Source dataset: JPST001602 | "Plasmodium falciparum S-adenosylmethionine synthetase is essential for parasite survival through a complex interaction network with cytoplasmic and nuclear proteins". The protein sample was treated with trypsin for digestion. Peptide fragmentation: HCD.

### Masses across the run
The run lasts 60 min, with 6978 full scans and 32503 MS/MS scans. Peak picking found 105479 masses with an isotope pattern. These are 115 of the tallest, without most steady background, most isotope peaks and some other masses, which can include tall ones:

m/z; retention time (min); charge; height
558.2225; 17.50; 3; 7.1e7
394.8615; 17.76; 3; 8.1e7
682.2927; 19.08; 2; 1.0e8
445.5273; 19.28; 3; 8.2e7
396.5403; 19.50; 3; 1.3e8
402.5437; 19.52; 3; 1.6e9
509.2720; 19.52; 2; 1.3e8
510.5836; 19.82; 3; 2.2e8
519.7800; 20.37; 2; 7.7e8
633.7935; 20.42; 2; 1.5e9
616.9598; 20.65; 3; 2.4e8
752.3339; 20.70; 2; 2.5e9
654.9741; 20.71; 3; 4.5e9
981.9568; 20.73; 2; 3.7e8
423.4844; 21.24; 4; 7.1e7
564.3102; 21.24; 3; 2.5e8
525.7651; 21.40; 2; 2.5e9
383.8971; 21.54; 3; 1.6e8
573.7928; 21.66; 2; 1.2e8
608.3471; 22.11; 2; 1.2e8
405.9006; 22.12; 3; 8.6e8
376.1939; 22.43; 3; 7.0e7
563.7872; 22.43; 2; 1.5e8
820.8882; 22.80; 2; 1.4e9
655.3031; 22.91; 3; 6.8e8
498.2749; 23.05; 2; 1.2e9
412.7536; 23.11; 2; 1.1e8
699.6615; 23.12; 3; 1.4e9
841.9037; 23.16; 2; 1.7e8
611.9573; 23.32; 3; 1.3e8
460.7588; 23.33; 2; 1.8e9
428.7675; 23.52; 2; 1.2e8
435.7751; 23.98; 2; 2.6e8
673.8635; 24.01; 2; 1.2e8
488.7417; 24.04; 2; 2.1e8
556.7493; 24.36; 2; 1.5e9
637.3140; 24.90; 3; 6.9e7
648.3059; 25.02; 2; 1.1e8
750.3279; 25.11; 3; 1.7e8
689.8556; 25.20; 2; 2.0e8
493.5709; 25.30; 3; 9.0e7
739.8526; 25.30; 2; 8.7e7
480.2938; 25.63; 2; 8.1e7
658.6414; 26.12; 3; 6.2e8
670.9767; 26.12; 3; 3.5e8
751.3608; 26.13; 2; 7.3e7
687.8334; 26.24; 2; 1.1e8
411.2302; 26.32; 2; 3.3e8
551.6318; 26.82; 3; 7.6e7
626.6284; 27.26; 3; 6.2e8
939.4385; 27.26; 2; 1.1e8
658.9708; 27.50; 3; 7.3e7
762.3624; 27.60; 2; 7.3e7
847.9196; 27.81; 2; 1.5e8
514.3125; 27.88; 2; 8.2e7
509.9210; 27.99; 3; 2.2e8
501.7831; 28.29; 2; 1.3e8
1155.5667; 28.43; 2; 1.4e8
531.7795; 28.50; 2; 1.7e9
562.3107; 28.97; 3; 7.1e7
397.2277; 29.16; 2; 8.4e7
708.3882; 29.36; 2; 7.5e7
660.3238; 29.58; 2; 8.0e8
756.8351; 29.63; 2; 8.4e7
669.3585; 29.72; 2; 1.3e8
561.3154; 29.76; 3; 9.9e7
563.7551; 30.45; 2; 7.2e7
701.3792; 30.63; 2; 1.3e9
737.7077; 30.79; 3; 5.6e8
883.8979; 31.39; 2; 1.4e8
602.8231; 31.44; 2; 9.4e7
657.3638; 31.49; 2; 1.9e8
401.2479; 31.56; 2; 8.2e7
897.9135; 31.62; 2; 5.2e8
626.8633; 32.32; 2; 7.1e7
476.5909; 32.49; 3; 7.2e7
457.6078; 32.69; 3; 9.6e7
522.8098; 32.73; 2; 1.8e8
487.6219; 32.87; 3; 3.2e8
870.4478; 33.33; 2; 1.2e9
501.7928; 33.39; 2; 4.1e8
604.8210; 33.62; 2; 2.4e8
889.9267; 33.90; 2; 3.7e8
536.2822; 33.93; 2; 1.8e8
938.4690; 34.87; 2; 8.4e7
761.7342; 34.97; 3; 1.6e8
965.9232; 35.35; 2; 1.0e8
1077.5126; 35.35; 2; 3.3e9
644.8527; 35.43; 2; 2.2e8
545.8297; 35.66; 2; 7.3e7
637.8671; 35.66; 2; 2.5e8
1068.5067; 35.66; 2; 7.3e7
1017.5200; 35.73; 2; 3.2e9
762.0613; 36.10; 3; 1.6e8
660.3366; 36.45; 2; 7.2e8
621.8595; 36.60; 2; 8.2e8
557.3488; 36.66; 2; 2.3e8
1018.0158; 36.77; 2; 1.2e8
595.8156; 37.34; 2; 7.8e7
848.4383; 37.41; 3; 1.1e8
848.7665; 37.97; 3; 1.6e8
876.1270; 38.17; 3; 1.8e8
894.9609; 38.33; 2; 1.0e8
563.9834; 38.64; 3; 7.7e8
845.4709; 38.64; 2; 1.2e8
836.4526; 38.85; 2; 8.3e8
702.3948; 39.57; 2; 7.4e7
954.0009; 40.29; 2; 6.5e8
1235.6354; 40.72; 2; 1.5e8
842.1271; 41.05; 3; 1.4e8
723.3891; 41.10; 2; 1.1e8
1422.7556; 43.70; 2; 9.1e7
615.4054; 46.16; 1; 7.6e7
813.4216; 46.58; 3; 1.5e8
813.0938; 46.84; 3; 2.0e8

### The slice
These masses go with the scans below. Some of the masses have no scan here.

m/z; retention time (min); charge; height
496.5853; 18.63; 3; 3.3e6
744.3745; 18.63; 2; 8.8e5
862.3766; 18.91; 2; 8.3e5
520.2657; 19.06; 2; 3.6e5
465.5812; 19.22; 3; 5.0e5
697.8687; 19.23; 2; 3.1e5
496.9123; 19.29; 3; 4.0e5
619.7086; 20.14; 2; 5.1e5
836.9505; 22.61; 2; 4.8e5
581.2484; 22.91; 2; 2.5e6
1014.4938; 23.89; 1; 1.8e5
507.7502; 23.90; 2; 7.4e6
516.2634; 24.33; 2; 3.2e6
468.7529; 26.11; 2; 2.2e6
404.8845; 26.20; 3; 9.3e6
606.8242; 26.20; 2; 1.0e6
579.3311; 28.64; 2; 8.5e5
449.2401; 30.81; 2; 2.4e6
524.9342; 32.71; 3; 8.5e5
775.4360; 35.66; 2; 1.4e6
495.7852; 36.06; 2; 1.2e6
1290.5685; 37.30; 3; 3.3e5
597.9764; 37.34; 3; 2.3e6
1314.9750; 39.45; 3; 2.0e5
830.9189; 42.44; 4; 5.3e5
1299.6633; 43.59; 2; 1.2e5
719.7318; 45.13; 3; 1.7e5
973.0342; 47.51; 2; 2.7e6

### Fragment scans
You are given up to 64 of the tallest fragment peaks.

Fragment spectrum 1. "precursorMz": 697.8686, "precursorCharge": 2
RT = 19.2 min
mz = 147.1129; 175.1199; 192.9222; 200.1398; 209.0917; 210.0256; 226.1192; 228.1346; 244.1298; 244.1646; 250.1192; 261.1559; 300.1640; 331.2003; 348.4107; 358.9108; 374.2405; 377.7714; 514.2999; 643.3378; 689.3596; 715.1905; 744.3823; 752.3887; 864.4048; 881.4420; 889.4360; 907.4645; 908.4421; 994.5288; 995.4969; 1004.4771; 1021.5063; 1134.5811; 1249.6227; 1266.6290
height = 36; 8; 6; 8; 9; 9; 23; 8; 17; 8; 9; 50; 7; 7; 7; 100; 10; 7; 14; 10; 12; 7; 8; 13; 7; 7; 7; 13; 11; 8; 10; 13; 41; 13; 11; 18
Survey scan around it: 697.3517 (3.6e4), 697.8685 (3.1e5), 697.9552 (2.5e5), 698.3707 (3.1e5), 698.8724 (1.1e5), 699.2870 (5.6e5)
Explained peaks:
ion	m/z
y1 +K	147.1129
y2 +N	261.1559
y3 +I	374.2405
y6 +TYN	752.3887
y7 +E	881.4420
y8 +L	994.5288
y11 +GNT	1266.6290
b3 +KGN	300.1640
b5 +TL	514.2999
b6 +E	643.3378
b7 +T	744.3823
b8 +Y	907.4645
b9 +N	1021.5063
b10 +I	1134.5811
y2-NH3	244.1298
y7-NH3	864.4048
y11-NH3	1249.6227
b8-H2O	889.4360
b9-NH3	1004.4771
prec-NH3(2+)	689.3596
int(NI-CO)	200.1398
int(NI)	228.1346
Peptide: KGNTLETYNINK
Confidence: near certain

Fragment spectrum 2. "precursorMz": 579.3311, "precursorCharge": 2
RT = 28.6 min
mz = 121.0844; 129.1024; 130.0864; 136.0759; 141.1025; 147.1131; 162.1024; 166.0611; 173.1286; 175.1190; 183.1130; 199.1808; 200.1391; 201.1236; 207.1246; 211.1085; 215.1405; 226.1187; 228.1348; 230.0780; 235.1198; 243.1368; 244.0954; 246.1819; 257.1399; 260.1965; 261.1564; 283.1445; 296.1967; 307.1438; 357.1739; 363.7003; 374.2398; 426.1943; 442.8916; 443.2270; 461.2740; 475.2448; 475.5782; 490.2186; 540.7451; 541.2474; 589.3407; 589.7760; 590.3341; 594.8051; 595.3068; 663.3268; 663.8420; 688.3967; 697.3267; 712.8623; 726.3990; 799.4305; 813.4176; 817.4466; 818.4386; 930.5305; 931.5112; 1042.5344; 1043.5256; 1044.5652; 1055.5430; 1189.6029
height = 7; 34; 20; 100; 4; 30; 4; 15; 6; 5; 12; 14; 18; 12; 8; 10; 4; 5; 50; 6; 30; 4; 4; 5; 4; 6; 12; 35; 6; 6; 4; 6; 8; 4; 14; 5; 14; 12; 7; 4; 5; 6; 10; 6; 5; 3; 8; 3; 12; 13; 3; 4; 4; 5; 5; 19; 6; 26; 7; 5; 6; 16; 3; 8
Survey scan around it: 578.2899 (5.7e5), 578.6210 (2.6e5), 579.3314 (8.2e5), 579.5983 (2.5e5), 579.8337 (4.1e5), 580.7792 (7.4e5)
Explained peaks:
ion	m/z
y1 +K	147.1131
y2 +N	261.1564
y3 +L	374.2398
y4 +S	461.2740
y6 +NI	688.3967
y7 +E	817.4466
y8 +I	930.5305
y9 +N	1044.5652
b2 +IN	228.1348
y1-H2O	129.1024
y1-NH3	130.0864
y7-H2O	799.4305
b2-NH3	211.1085
a2	200.1391
Peptide: INIENISLNK
Confidence: near certain

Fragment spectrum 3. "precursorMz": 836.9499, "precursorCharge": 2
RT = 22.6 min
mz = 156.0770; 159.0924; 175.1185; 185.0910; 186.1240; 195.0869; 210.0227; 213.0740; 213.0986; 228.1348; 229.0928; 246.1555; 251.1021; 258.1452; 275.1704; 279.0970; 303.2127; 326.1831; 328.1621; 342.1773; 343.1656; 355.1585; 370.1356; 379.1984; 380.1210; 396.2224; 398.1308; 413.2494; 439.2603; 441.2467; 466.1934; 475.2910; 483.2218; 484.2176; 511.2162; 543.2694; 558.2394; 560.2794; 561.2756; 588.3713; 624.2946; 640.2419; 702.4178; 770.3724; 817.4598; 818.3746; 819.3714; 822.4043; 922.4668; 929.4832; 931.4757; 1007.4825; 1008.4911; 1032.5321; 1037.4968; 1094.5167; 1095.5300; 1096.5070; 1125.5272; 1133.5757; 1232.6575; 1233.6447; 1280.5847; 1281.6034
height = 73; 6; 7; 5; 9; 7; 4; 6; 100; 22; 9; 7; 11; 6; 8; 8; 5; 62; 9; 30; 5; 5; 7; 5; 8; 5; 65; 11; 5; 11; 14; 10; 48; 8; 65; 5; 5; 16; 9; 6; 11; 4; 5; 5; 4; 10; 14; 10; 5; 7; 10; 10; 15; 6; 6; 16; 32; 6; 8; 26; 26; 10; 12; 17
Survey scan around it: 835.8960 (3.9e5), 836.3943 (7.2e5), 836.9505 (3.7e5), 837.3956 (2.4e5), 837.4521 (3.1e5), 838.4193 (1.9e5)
Explained peaks:
ion	m/z
y2 +QK	275.1704
y4 +TV	475.2910
y5 +I	588.3713
y6 +N	702.4178
y8 +NN[Deamidated]	931.4757
y9 +T	1032.5321
y10 +T	1133.5757
y11 +V	1232.6575
b2 +IN	228.1348
b3 +N	342.1773
b4 +V	441.2467
y2-NH3	258.1452
a4	413.2494
Peptide: INNVVTTNN[Deamidated]NITVQK
Confidence: toss-up
Runners-up: INNVVTTN[Deamidated]NNITVQK, toss-up; INNVVTTNNN[Deamidated]ITVQK, long shot

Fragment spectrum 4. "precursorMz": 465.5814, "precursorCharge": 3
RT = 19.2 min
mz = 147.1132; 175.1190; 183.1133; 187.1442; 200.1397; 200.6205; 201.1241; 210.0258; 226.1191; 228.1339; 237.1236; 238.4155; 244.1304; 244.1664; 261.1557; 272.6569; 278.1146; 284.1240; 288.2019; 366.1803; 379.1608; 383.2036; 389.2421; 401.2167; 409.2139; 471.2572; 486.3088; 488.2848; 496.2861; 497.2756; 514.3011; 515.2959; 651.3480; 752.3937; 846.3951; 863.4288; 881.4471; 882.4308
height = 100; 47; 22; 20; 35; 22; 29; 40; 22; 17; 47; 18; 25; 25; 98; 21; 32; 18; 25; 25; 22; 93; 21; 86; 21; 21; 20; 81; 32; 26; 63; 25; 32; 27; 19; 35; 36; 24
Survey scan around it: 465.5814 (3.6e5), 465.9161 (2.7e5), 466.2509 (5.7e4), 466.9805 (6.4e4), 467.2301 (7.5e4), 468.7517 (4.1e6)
The same neutral mass as scan 1, in a different charge state and at about the same time. Shared peaks include scan 1's b5, y1, y2, y6 and y7.
Explained peaks:
ion	m/z
y1 +K	147.1132
y2 +N	261.1557
y4 +NI	488.2848
y5 +Y	651.3480
y6 +T	752.3937
y7 +E	881.4471
b4	401.2167
b5 +L	514.3011
y2-NH3	244.1304
y4-NH3	471.2572
y7-H2O	863.4288
b4-H2O	383.2036
b5-H2O	496.2861
b5-NH3	497.2756
a5	486.3088
int(NI-CO)	200.1397
int(NI)	228.1339
int(YN)	278.1146
int(TYN)	379.1608
Peptide: KGNTLETYNINK
Confidence: near certain

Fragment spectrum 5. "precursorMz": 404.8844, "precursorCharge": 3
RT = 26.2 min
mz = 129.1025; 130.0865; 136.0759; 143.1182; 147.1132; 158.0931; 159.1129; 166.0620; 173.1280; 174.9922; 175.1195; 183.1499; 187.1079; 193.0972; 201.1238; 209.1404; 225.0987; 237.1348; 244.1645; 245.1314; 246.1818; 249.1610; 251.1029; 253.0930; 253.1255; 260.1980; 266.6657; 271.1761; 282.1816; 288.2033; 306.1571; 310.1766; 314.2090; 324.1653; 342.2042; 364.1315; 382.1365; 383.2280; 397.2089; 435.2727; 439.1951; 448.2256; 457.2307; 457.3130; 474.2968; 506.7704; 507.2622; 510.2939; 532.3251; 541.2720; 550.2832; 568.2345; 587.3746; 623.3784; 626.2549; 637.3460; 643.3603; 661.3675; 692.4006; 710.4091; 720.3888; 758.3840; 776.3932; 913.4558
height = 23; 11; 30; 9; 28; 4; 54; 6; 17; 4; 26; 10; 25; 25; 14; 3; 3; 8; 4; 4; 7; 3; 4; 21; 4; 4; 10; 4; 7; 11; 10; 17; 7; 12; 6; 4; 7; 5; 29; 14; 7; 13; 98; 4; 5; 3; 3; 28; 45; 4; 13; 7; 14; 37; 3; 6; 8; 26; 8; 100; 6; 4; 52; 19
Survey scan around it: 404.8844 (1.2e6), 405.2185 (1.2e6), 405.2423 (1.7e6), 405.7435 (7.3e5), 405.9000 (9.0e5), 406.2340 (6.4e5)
Explained peaks:
ion	m/z
y1 +R	175.1195
y2 +L	288.2033
y3 +F	435.2727
y4 +P	532.3251
y4(2+)	266.6657
y5 +E	661.3675
y6 +D	776.3932
y7 +H	913.4558
y7(2+)	457.2307
y8(2+) +V	506.7704
y9(2+) +S	550.2832
b2 +LS	201.1238
y1-NH3	158.0931
y2-NH3	271.1761
y5-H2O	643.3603
y6-H2O	758.3840
y7-H2O(2+)	448.2256
y9-H2O(2+)	541.2720
b3-H2O	282.1816
a2	173.1280
int(SVH-H2O)	306.1571
int(SVH)	324.1653
int(HDE)	382.1365
int(SVHD)	439.1951
Peptide: LSVHDEPFLR
Confidence: near certain

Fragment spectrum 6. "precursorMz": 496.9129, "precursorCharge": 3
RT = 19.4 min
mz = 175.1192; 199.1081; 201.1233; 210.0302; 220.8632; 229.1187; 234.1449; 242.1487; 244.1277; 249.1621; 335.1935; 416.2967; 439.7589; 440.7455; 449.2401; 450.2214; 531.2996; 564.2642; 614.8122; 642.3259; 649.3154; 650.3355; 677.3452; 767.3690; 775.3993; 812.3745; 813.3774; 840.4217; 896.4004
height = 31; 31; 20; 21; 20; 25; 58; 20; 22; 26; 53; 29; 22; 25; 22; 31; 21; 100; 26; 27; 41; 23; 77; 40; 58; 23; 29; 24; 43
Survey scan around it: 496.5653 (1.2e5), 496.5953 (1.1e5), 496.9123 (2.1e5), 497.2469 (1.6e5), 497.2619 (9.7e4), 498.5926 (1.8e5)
Explained peaks:
ion	m/z
y2 +SK	234.1449
y3 +T	335.1935
y4 +N[Deamidated]	450.2214
y5 +N	564.2642
y6 +I	677.3452
y7 +Y	840.4217
b5	649.3154
b6 +Y	812.3745
int(KD)	244.1277
Peptide: IKDEYYINN[Deamidated]TSK
Confidence: likely
Runners-up: IKDEYYIN[Deamidated]NTSK, long shot

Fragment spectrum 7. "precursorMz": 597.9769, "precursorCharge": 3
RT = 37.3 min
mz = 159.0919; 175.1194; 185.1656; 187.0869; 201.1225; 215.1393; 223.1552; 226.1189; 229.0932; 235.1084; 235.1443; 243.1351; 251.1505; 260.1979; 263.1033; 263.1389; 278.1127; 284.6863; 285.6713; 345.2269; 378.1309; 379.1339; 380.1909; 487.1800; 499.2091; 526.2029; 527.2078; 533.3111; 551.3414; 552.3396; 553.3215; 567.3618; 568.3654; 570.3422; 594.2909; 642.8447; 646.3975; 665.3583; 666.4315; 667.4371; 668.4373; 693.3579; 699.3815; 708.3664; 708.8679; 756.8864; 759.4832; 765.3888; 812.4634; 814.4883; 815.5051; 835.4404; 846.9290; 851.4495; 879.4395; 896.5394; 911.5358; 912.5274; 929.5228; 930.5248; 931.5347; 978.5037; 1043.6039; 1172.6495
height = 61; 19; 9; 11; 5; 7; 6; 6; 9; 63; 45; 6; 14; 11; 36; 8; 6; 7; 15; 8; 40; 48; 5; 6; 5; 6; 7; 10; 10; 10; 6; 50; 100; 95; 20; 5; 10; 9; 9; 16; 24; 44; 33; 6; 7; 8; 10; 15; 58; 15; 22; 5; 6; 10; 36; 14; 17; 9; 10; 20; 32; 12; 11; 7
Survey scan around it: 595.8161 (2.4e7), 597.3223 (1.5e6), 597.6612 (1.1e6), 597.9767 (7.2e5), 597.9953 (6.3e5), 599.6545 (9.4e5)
Explained peaks:
ion	m/z
y2 +LK	260.1979
y4 +C[Carbamidomethyl]L	533.3111
y5 +L	646.3975
y6 +I	759.4832
y7 +H	896.5394
y8 +F	1043.6039
y9 +E	1172.6495
y11(2+) +NE	708.3664
y12(2+) +N	765.3888
y13(2+) +Y	846.9290
b2 +VY	263.1389
y10-NH3(2+)	642.8447
y12-NH3(2+)	756.8864
a2	235.1443
y11(2+) iso1	708.8679
Peptide: VYNNEEFHILC[Carbamidomethyl]LLK
Confidence: very likely
Further peaks fit a co-eluting peptide: HLEVDVWVIEPQGLR, charge 3, m/z 597.33; its peaks: y1 175.1194, b2 251.1505, y3 345.2269, b3 380.1909, b5 594.2909, b6 693.3579, y6 699.3815, y7 812.4634, b7 879.4395, y8 911.5358, b8 978.5037

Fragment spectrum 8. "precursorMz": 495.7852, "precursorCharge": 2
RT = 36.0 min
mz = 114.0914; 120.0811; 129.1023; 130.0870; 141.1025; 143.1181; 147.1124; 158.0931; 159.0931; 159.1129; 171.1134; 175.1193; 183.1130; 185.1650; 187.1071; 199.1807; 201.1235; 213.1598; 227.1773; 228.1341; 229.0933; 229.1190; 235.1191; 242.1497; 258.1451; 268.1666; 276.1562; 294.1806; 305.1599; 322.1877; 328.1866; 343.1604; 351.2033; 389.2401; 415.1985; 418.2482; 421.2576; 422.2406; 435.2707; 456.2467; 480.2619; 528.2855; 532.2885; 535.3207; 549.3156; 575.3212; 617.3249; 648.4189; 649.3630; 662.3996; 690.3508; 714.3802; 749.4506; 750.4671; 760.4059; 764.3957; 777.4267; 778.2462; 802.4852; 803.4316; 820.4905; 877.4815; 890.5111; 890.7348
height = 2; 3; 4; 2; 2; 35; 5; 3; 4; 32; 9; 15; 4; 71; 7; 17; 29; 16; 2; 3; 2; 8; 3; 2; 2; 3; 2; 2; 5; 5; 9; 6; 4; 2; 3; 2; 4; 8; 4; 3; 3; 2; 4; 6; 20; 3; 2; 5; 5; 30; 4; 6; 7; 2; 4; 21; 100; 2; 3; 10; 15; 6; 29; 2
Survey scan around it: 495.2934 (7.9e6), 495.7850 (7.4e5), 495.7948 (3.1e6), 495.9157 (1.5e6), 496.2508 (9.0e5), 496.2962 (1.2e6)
Explained peaks:
ion	m/z
y1 +R	175.1193
y2 +F	322.1877
y3 +V	421.2576
y5 +LD	649.3630
y6 +D	764.3957
y7 +I	877.4815
b2 +II	227.1773
y1-NH3	158.0931
y2-NH3	305.1599
a2	199.1807
immonium F	120.0811
Peptide: IIDLDVFR
Confidence: very likely
Further peaks fit a co-eluting peptide: SVLDWLEK, charge 2, m/z 495.27; its peaks: y1 147.1124, b2 187.1071, y2 276.1562, y3 389.2401, y4 575.3212, y5 690.3508, b6 714.3802, y6 803.4316

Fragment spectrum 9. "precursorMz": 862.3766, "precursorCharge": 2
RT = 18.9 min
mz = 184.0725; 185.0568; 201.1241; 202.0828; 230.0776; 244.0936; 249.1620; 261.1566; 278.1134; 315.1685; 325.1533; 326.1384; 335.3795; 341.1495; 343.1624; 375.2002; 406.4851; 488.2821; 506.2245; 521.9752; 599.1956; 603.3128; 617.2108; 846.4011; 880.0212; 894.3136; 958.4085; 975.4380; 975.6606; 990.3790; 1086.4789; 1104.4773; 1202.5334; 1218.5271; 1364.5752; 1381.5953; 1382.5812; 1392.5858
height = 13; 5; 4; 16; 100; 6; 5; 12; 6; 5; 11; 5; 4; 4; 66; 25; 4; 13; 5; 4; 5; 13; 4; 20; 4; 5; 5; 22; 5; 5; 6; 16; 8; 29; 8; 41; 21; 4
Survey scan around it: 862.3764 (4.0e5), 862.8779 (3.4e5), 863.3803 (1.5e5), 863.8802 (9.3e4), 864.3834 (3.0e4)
Explained peaks:
ion	m/z
y2 +NK	261.1566
y3 +N	375.2002
y4 +I	488.2821
y5 +D	603.3128
y7 +NE	846.4011
y8 +E	975.4380
y9 +E	1104.4773
y10 +N	1218.5271
y11 +Y	1381.5953
b2 +ND	230.0776
b3 +I	343.1624
b4 +Y	506.2245
y8-NH3	958.4085
y9-H2O	1086.4789
y11-NH3	1364.5752
b3-H2O	325.1533
b3-NH3	326.1384
a2	202.0828
a3	315.1685
int(NE)	244.0936
int(YN)	278.1134
Peptide: NDIYNEENEDINNK
Confidence: near certain

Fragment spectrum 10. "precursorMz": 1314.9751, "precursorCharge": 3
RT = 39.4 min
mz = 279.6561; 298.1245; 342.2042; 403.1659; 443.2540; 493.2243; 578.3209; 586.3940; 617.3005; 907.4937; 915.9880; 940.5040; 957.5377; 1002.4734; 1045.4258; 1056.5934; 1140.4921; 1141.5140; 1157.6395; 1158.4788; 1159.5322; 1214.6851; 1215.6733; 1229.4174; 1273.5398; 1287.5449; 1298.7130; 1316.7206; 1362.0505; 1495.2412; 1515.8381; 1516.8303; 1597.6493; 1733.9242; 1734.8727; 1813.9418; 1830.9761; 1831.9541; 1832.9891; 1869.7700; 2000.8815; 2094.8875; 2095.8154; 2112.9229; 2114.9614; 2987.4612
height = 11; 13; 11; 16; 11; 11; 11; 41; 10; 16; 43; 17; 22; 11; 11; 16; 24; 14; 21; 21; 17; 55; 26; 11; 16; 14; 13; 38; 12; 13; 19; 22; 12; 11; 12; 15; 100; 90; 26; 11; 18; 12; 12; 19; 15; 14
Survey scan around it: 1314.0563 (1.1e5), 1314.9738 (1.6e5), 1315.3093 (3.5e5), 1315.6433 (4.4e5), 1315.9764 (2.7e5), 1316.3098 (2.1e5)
Explained peaks:
ion	m/z
y6	586.3940
y9 +QQD	957.5377
y10 +V	1056.5934
y11 +T	1157.6395
y12 +G	1214.6851
y15 +SIT	1515.8381
y17 +SM	1733.9242
y18 +P	1830.9761
y18(2+)	915.9880
b3 +ILD	342.2042
b4 +T	443.2540
b18	2112.9229
y9-NH3	940.5040
y13-NH3	1298.7130
y18-NH3	1813.9418
b20-NH3(2+)	1140.4921
int(PSMS)	403.1659
int(PSMSIT)	617.3005
y15 iso1	1516.8303
Peptide: ILDTYFSDPNEMNKDESIPSMSITGTVQQDGLGLVK
Confidence: very likely

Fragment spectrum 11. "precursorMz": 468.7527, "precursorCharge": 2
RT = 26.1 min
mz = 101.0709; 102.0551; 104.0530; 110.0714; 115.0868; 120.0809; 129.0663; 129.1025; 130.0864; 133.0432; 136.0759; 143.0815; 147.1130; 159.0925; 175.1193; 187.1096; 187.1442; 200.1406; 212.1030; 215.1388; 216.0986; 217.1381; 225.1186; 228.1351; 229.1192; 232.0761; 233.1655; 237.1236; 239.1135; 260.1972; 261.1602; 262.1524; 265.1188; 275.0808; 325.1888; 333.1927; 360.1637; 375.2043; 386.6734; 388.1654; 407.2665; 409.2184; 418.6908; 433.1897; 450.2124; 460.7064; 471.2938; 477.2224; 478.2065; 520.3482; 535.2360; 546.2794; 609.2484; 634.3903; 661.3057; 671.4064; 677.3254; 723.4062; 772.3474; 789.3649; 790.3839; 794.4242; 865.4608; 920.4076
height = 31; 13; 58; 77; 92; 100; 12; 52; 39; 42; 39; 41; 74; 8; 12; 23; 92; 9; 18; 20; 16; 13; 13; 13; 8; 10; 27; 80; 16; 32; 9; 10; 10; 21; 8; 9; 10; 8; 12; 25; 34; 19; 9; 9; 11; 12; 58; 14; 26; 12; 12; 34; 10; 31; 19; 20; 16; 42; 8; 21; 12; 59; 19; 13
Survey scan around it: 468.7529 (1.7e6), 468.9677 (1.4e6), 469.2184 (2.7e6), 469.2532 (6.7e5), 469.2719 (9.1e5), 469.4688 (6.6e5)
Explained peaks:
ion	m/z
y1 +K	147.1130
y2 +L	260.1972
y3 +F	407.2665
y4 +I	520.3482
y5 +N	634.3903
y6 +C[Carbamidomethyl]	794.4242
y7 +A	865.4608
b2 +AA	143.0815
y1-H2O	129.1025
y1-NH3	130.0864
a2	115.0868
int(NIF)	375.2043
int(C[Carbamidomethyl]NI)	388.1654
int(C[Carbamidomethyl]NIF)	535.2360
immonium F	120.0809
immonium C(cam)	133.0432
Peptide: AAC[Carbamidomethyl]NIFLK
Confidence: near certain
Further peaks fit a co-eluting peptide: QQTHMLDVMQDHFSR, charge 4, m/z 468.97; its peaks: y1 175.1193, y2 262.1524, y3 409.2184, y4 546.2794, y5 661.3057, y6 789.3649, y7 920.4076

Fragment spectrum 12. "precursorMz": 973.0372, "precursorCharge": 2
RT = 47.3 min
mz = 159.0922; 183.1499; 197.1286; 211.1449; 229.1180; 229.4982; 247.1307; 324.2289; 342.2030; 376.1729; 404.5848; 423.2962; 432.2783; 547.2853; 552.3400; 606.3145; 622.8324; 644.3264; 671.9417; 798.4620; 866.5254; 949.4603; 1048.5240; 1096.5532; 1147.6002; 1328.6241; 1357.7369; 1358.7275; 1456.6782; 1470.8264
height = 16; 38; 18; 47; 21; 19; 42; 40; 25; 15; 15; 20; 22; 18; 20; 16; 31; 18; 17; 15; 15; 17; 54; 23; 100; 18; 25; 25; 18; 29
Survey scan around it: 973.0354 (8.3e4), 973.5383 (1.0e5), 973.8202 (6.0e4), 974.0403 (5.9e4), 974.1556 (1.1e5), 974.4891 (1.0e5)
Explained peaks:
ion	m/z
y2 +LD	247.1307
y3 +E	376.1729
y7	798.4620
b6	644.3264
b9 +FTG	949.4603
b10 +V	1048.5240
b11 +V	1147.6002
b12(2+) +P	622.8324
b13 +I	1357.7369
b14 +L	1470.8264
y2-H2O	229.1180
int(PI-CO)	183.1499
int(VP)	197.1286
int(PI)	211.1449
int(PIL)	324.2289
int(LVE)	342.2030
int(VPIL)	423.2962
int(PILVE)	552.3400
Peptide: SKGEELFTGVVPILVELD
Confidence: near certain

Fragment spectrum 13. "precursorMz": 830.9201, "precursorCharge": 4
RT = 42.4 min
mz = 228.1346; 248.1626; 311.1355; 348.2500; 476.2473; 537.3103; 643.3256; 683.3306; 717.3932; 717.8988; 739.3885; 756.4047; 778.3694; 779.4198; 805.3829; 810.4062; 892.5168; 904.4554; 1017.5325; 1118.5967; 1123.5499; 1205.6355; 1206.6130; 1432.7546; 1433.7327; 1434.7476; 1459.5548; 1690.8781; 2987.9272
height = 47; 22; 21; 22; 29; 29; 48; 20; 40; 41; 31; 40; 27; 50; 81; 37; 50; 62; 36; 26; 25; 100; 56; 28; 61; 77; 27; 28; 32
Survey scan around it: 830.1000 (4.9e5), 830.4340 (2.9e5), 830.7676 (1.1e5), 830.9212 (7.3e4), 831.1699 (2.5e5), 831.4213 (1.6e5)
Explained peaks: none made
Peptide: no reliable match

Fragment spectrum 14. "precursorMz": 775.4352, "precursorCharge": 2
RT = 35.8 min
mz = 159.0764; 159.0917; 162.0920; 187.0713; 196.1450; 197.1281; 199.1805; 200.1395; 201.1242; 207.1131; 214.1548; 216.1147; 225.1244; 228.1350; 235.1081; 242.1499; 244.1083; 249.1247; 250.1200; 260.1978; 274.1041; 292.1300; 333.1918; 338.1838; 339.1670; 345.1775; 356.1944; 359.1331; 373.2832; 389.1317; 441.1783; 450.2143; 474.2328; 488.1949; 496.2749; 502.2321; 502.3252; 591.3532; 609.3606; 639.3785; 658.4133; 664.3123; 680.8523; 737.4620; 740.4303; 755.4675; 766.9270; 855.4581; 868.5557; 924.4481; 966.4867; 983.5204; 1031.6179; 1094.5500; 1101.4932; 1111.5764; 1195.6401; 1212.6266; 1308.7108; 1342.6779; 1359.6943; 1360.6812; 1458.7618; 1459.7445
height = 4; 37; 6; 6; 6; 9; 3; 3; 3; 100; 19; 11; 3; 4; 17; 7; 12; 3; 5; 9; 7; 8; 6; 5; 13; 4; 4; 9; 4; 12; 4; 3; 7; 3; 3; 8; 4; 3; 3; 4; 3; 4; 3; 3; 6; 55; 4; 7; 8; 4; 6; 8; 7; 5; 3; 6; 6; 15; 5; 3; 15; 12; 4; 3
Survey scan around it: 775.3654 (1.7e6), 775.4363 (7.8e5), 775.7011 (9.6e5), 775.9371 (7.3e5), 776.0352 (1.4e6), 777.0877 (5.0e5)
Explained peaks:
ion	m/z
y2 +IK	260.1978
y6	658.4133
y7 +P	755.4675
y8 +L	868.5557
y9 +Y	1031.6179
y11 +NY	1308.7108
b2 +QI	242.1499
b3 +N	356.1944
y7-H2O	737.4620
b2-NH3	225.1244
b3-H2O	338.1838
b3-NH3	339.1670
b4-NH3	502.2321
b5-H2O	664.3123
a2	214.1548
prec-NH3(2+)	766.9270
int(NYY)	441.1783
int(PPTLS)	496.2749
int(PPTLSI)	609.3606
Peptide: QINYYLPPTLSIK
Confidence: near certain
Further peaks fit a co-eluting peptide: SFGWDASDVFTQQDTHELLK, charge 3, m/z 775.37; its peaks: b2 235.1081, b3 292.1300, y3 373.2832, y4 502.3252, y6 740.4303, y7 855.4581, y8 983.5204, y9 1111.5764, y10 1212.6266, y11 1359.6943, y12 1458.7618

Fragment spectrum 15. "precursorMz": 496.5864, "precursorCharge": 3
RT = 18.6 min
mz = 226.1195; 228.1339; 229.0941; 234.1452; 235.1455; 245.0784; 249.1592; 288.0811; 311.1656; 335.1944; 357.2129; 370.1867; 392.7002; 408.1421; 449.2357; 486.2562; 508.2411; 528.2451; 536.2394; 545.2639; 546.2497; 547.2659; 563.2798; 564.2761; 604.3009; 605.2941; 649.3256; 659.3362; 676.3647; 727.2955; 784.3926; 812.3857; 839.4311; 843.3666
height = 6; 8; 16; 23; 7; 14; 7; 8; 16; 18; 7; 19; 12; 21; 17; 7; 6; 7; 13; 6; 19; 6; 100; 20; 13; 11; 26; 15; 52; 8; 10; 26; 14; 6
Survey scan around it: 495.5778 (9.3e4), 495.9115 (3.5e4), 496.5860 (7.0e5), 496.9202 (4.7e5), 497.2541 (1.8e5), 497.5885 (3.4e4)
Explained peaks:
ion	m/z
y2 +SK	234.1452
y3 +T	335.1944
y4 +N	449.2357
y5 +N	563.2798
y6 +I	676.3647
y7 +Y	839.4311
b3 +IKD	357.2129
b4 +E	486.2562
b5 +Y	649.3256
b6 +Y	812.3857
y5-H2O	545.2639
y5-NH3	546.2497
y6-NH3	659.3362
a6	784.3926
int(IN)	228.1339
int(NN)	229.0941
int(DE)	245.0784
int(DEY)	408.1421
int(KDEY)	536.2394
Peptide: IKDEYYINNTSK
Confidence: near certain

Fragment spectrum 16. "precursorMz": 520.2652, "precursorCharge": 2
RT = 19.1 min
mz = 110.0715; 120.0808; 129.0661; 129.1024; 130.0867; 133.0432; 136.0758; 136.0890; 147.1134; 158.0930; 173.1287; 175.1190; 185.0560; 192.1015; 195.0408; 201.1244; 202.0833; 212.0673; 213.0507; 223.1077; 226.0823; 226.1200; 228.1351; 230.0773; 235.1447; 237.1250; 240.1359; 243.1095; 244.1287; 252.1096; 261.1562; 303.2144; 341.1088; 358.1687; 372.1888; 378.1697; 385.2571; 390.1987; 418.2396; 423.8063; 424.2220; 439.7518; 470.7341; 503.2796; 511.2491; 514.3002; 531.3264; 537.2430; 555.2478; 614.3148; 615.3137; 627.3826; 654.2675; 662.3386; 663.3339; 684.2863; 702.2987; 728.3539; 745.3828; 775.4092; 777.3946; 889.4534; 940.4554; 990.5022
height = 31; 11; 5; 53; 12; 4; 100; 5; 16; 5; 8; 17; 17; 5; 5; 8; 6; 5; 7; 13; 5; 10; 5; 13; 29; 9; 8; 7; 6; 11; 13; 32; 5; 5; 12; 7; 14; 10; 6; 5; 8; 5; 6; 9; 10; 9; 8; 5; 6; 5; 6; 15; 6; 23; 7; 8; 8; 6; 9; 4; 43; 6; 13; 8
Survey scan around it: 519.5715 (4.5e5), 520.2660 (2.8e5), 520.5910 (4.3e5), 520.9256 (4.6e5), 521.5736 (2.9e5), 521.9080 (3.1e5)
Explained peaks:
ion	m/z
y1 +R	175.1190
y2 +K	303.2144
y3 +D	418.2396
y4 +I	531.3264
y6 +DM	777.3946
y7 +Y	940.4554
y7(2+)	470.7341
b3 +VYD	378.1697
y1-NH3	158.0930
y4-NH3	514.3002
a2	235.1447
immonium Y	136.0758
Peptide: VYDMIDKR
Confidence: near certain
Further peaks fit a co-eluting peptide: DNSSYTNITHNYK, charge 3, m/z 519.57; its peaks: y1 147.1134, b2 230.0773, y3 424.2220, y6 775.4092, y7 889.4534, y8 990.5022

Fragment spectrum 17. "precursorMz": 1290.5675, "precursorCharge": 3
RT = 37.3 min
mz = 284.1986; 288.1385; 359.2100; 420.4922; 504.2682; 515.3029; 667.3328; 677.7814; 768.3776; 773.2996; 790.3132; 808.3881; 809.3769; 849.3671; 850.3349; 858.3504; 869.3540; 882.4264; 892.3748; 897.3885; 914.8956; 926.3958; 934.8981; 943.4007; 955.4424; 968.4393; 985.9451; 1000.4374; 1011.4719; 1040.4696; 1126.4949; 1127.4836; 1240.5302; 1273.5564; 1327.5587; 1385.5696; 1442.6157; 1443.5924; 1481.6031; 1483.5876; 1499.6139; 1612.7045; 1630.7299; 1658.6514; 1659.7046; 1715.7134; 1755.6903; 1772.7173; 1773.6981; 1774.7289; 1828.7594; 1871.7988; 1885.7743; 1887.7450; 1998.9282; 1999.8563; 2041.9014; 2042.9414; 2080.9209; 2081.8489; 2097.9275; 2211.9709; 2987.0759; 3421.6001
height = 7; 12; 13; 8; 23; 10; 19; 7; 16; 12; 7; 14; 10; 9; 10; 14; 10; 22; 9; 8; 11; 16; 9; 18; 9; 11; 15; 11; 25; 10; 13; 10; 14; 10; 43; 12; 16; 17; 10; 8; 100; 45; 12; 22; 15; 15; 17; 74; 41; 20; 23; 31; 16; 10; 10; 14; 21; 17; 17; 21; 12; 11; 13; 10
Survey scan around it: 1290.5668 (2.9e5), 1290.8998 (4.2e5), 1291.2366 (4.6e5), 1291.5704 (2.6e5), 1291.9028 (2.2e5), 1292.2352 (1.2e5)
Explained peaks:
ion	m/z
y4	504.2682
y5 +Y	667.3328
y6 +T	768.3776
y7 +N	882.4264
y8 +E	1011.4719
y9 +D	1126.4949
y10 +N	1240.5302
y11 +S	1327.5587
y12 +D	1442.6157
y13 +G	1499.6139
y14 +L	1612.7045
y15 +C[Carbamidomethyl]	1772.7173
y16 +V	1871.7988
y18 +GL	2041.9014
y20 +GL	2211.9709
b7	790.3132
b12	1385.5696
b13(2+) +C[Carbamidomethyl]	773.2996
b14 +L	1658.6514
b15 +G	1715.7134
b15(2+)	858.3504
b16 +L	1828.7594
b16(2+)	914.8956
b17 +G	1885.7743
b17(2+)	943.4007
b19 +LV	2097.9275
y13-H2O	1481.6031
y15-NH3	1755.6903
b17-NH3(2+)	934.8981
b19-NH3	2080.9209
b19-H2O(2+)	1040.4696
int(LGL)	284.1986
Peptide: SNMNDEVLQHGC[Carbamidomethyl]C[Carbamidomethyl]LGLGLVC[Carbamidomethyl]LGDSNDENTYDELK
Confidence: near certain

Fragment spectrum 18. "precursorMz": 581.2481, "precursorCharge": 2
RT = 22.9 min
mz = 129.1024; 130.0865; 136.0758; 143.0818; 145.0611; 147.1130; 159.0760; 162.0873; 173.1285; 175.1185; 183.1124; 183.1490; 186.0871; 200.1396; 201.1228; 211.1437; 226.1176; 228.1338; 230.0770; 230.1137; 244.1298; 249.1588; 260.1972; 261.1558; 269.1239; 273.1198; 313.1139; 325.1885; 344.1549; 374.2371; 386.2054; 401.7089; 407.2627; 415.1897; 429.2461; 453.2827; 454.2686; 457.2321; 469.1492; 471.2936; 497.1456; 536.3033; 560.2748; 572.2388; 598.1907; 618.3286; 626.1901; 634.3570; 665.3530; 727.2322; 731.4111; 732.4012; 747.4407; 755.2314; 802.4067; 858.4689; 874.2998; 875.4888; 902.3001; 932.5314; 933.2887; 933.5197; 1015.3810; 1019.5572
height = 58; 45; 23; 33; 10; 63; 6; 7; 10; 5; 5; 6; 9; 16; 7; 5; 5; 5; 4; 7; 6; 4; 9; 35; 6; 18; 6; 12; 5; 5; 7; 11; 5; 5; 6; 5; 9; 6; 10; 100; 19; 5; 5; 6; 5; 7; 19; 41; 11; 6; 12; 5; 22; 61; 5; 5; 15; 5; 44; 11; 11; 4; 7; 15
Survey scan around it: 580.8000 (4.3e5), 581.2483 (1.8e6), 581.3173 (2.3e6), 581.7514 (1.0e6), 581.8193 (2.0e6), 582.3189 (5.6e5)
Explained peaks:
ion	m/z
y1 +K	147.1130
y2 +L	260.1972
y3 +F	407.2627
y4 +E	536.3033
y5 +E	665.3530
y6 +H	802.4067
y6(2+)	401.7089
b4	497.1456
b5 +E	626.1901
b6 +E	755.2314
b7 +F	902.3001
b8 +L	1015.3810
y1-H2O	129.1024
y1-NH3	130.0865
a4	469.1492
a5	598.1907
a6	727.2322
a7	874.2998
prec-H2O(2+)	572.2388
Peptide: C[Pyro-carbamidomethyl]SEHEEFLK
Confidence: likely

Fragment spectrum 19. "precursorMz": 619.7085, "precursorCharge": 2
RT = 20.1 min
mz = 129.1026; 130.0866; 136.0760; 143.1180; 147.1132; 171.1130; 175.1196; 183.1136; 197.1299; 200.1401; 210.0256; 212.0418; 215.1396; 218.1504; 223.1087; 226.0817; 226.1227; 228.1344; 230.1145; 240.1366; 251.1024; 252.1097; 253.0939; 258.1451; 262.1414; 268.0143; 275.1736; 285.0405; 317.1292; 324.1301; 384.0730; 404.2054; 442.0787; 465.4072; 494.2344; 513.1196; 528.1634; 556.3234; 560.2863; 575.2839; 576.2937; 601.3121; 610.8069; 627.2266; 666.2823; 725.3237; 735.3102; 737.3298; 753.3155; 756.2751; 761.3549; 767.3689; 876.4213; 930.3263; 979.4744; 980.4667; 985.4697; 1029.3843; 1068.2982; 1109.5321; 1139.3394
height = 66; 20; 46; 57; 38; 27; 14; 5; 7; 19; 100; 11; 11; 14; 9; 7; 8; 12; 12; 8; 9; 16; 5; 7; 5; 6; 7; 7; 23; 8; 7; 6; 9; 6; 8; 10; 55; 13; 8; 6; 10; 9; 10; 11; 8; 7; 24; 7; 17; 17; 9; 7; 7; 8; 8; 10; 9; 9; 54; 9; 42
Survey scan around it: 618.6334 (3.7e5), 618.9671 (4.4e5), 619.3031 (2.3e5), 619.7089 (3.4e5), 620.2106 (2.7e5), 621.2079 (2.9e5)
Explained peaks: none made
Peptide: no reliable match

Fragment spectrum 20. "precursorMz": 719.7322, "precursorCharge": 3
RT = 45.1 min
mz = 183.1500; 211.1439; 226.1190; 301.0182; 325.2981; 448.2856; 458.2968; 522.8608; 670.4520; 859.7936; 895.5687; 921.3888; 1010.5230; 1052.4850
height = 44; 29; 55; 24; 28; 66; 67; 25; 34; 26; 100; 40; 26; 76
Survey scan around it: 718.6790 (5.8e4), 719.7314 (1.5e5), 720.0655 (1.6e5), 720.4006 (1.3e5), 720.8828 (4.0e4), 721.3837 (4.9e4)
Explained peaks:
ion	m/z
y4	458.2968
y6 +VL	670.4520
y8 +PQ	895.5687
y8(2+)	448.2856
b8	1052.4850
b7-H2O	921.3888
int(LP-CO)	183.1500
int(LP)	211.1439
int(PQ)	226.1190
Peptide: ENYFHTFLPIPQVLPLTK
Confidence: toss-up

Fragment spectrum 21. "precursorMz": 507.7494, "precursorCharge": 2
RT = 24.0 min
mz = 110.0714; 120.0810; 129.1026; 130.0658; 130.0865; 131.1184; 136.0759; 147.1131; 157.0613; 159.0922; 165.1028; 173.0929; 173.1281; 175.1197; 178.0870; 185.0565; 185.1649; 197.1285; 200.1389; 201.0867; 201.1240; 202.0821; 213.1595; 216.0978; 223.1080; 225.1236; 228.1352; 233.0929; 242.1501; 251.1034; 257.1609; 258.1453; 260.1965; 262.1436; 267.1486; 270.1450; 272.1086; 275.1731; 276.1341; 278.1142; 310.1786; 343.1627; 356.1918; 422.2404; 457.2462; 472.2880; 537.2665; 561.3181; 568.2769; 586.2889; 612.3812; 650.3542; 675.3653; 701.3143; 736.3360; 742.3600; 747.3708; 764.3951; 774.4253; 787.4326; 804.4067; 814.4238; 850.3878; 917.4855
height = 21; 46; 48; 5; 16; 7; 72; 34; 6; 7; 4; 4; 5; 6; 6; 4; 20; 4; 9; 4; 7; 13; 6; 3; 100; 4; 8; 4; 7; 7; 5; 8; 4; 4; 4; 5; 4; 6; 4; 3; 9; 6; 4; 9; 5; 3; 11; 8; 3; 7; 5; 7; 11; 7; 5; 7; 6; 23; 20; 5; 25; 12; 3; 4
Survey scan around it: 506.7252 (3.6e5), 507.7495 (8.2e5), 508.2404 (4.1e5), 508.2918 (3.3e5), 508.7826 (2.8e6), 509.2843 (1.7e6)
Explained peaks:
ion	m/z
y1 +K	147.1131
y2 +Q	275.1731
y3 +F	422.2404
y4 +D	537.2665
y5 +L	650.3542
y6 +N	764.3951
b2 +SY	251.1034
y1-H2O	129.1026
y1-NH3	130.0865
y2-H2O	257.1609
y2-NH3	258.1453
y6-NH3	747.3708
b2-H2O	233.0929
a2	223.1080
int(NL-CO)	200.1389
int(NL)	228.1352
int(FQ)	276.1341
int(YN)	278.1142
int(NLD)	343.1627
immonium F	120.0810
immonium Y	136.0759
Peptide: SYNLDFQK
Confidence: near certain

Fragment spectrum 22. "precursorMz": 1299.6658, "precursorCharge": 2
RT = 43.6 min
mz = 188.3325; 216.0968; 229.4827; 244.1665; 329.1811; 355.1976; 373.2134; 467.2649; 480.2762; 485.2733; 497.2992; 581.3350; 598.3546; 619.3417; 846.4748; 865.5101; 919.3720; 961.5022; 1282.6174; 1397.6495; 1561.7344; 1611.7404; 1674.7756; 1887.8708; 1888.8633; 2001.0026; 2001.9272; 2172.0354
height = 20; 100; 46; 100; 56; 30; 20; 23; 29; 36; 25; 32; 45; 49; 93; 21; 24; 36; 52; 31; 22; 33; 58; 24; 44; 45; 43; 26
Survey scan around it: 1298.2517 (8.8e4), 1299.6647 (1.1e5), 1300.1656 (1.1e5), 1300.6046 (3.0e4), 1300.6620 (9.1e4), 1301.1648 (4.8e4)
Explained peaks:
ion	m/z
y2 +PK	244.1665
y3 +E	373.2134
y5 +FV	619.3417
y8 +GGI	846.4748
y9 +D	961.5022
y12 +SFS	1282.6174
y13 +D	1397.6495
y15 +NY	1674.7756
y17 +NV	1887.8708
b2 +TN	216.0968
b3 +I	329.1811
b5 +VG	485.2733
b6 +I	598.3546
y3-H2O	355.1976
b5-H2O	467.2649
b6-NH3	581.3350
y17 iso1	1888.8633
Peptide: TNIVGILNVNYDSFSDGGIFVEPK
Confidence: near certain

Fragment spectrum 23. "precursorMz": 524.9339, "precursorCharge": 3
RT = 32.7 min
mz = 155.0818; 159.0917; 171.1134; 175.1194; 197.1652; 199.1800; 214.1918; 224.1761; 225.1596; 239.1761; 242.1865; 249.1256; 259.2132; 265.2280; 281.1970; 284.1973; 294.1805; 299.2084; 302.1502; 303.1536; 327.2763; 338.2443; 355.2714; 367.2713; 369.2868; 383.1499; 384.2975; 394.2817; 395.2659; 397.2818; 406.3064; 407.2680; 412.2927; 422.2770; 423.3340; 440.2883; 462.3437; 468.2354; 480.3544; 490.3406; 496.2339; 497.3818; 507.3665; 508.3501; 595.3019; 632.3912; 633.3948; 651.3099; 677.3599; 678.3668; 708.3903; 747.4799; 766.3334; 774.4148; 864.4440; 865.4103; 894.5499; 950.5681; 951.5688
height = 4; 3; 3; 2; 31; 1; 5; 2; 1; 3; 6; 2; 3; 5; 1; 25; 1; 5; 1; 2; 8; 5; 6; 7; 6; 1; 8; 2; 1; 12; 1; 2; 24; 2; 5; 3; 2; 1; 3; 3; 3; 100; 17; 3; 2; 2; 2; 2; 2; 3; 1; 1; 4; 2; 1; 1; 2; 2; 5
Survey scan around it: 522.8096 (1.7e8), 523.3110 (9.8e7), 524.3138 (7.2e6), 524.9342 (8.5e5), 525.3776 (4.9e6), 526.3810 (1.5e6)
Explained peaks:
ion	m/z
y1 +R	175.1194
y5	651.3099
y6 +D	766.3334
y7 +V	865.4103
b3 +HMN	383.1499
b4 +I	496.2339
b5 +V	595.3019
b6 +L	708.3903
a4	468.2354
Peptide: HMNIVLVDAEEFR
Confidence: very likely

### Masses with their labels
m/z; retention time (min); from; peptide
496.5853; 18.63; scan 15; IKDEYYINNTSK
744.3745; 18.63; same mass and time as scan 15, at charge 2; IKDEYYINNTSK
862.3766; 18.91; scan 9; NDIYNEENEDINNK
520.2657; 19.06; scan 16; VYDMIDKR
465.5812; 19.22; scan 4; KGNTLETYNINK
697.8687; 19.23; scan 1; KGNTLETYNINK
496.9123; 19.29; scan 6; IKDEYYINN[Deamidated]TSK (site uncertain)
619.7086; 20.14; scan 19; not assigned
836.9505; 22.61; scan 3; INNVVTTNN[Deamidated]NITVQK (site uncertain)
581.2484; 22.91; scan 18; C[Pyro-carbamidomethyl]SEHEEFLK (uncertain)
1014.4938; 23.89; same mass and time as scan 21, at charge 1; SYNLDFQK
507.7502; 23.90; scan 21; SYNLDFQK
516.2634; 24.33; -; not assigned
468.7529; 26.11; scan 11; AAC[Carbamidomethyl]NIFLK
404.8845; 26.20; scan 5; LSVHDEPFLR
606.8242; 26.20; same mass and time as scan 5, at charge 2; LSVHDEPFLR
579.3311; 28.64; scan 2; INIENISLNK
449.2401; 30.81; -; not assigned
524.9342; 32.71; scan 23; HMNIVLVDAEEFR
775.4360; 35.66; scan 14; QINYYLPPTLSIK
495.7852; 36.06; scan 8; IIDLDVFR
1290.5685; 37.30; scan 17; SNMNDEVLQHGC[Carbamidomethyl]C[Carbamidomethyl]LGLGLVC[Carbamidomethyl]LGDSNDENTYDELK
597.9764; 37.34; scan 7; VYNNEEFHILC[Carbamidomethyl]LLK
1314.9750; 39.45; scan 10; ILDTYFSDPNEMNKDESIPSMSITGTVQQDGLGLVK
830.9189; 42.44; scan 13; not assigned
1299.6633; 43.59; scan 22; TNIVGILNVNYDSFSDGGIFVEPK
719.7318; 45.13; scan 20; ENYFHTFLPIPQVLPLTK (uncertain)
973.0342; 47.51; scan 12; SKGEELFTGVVPILVELD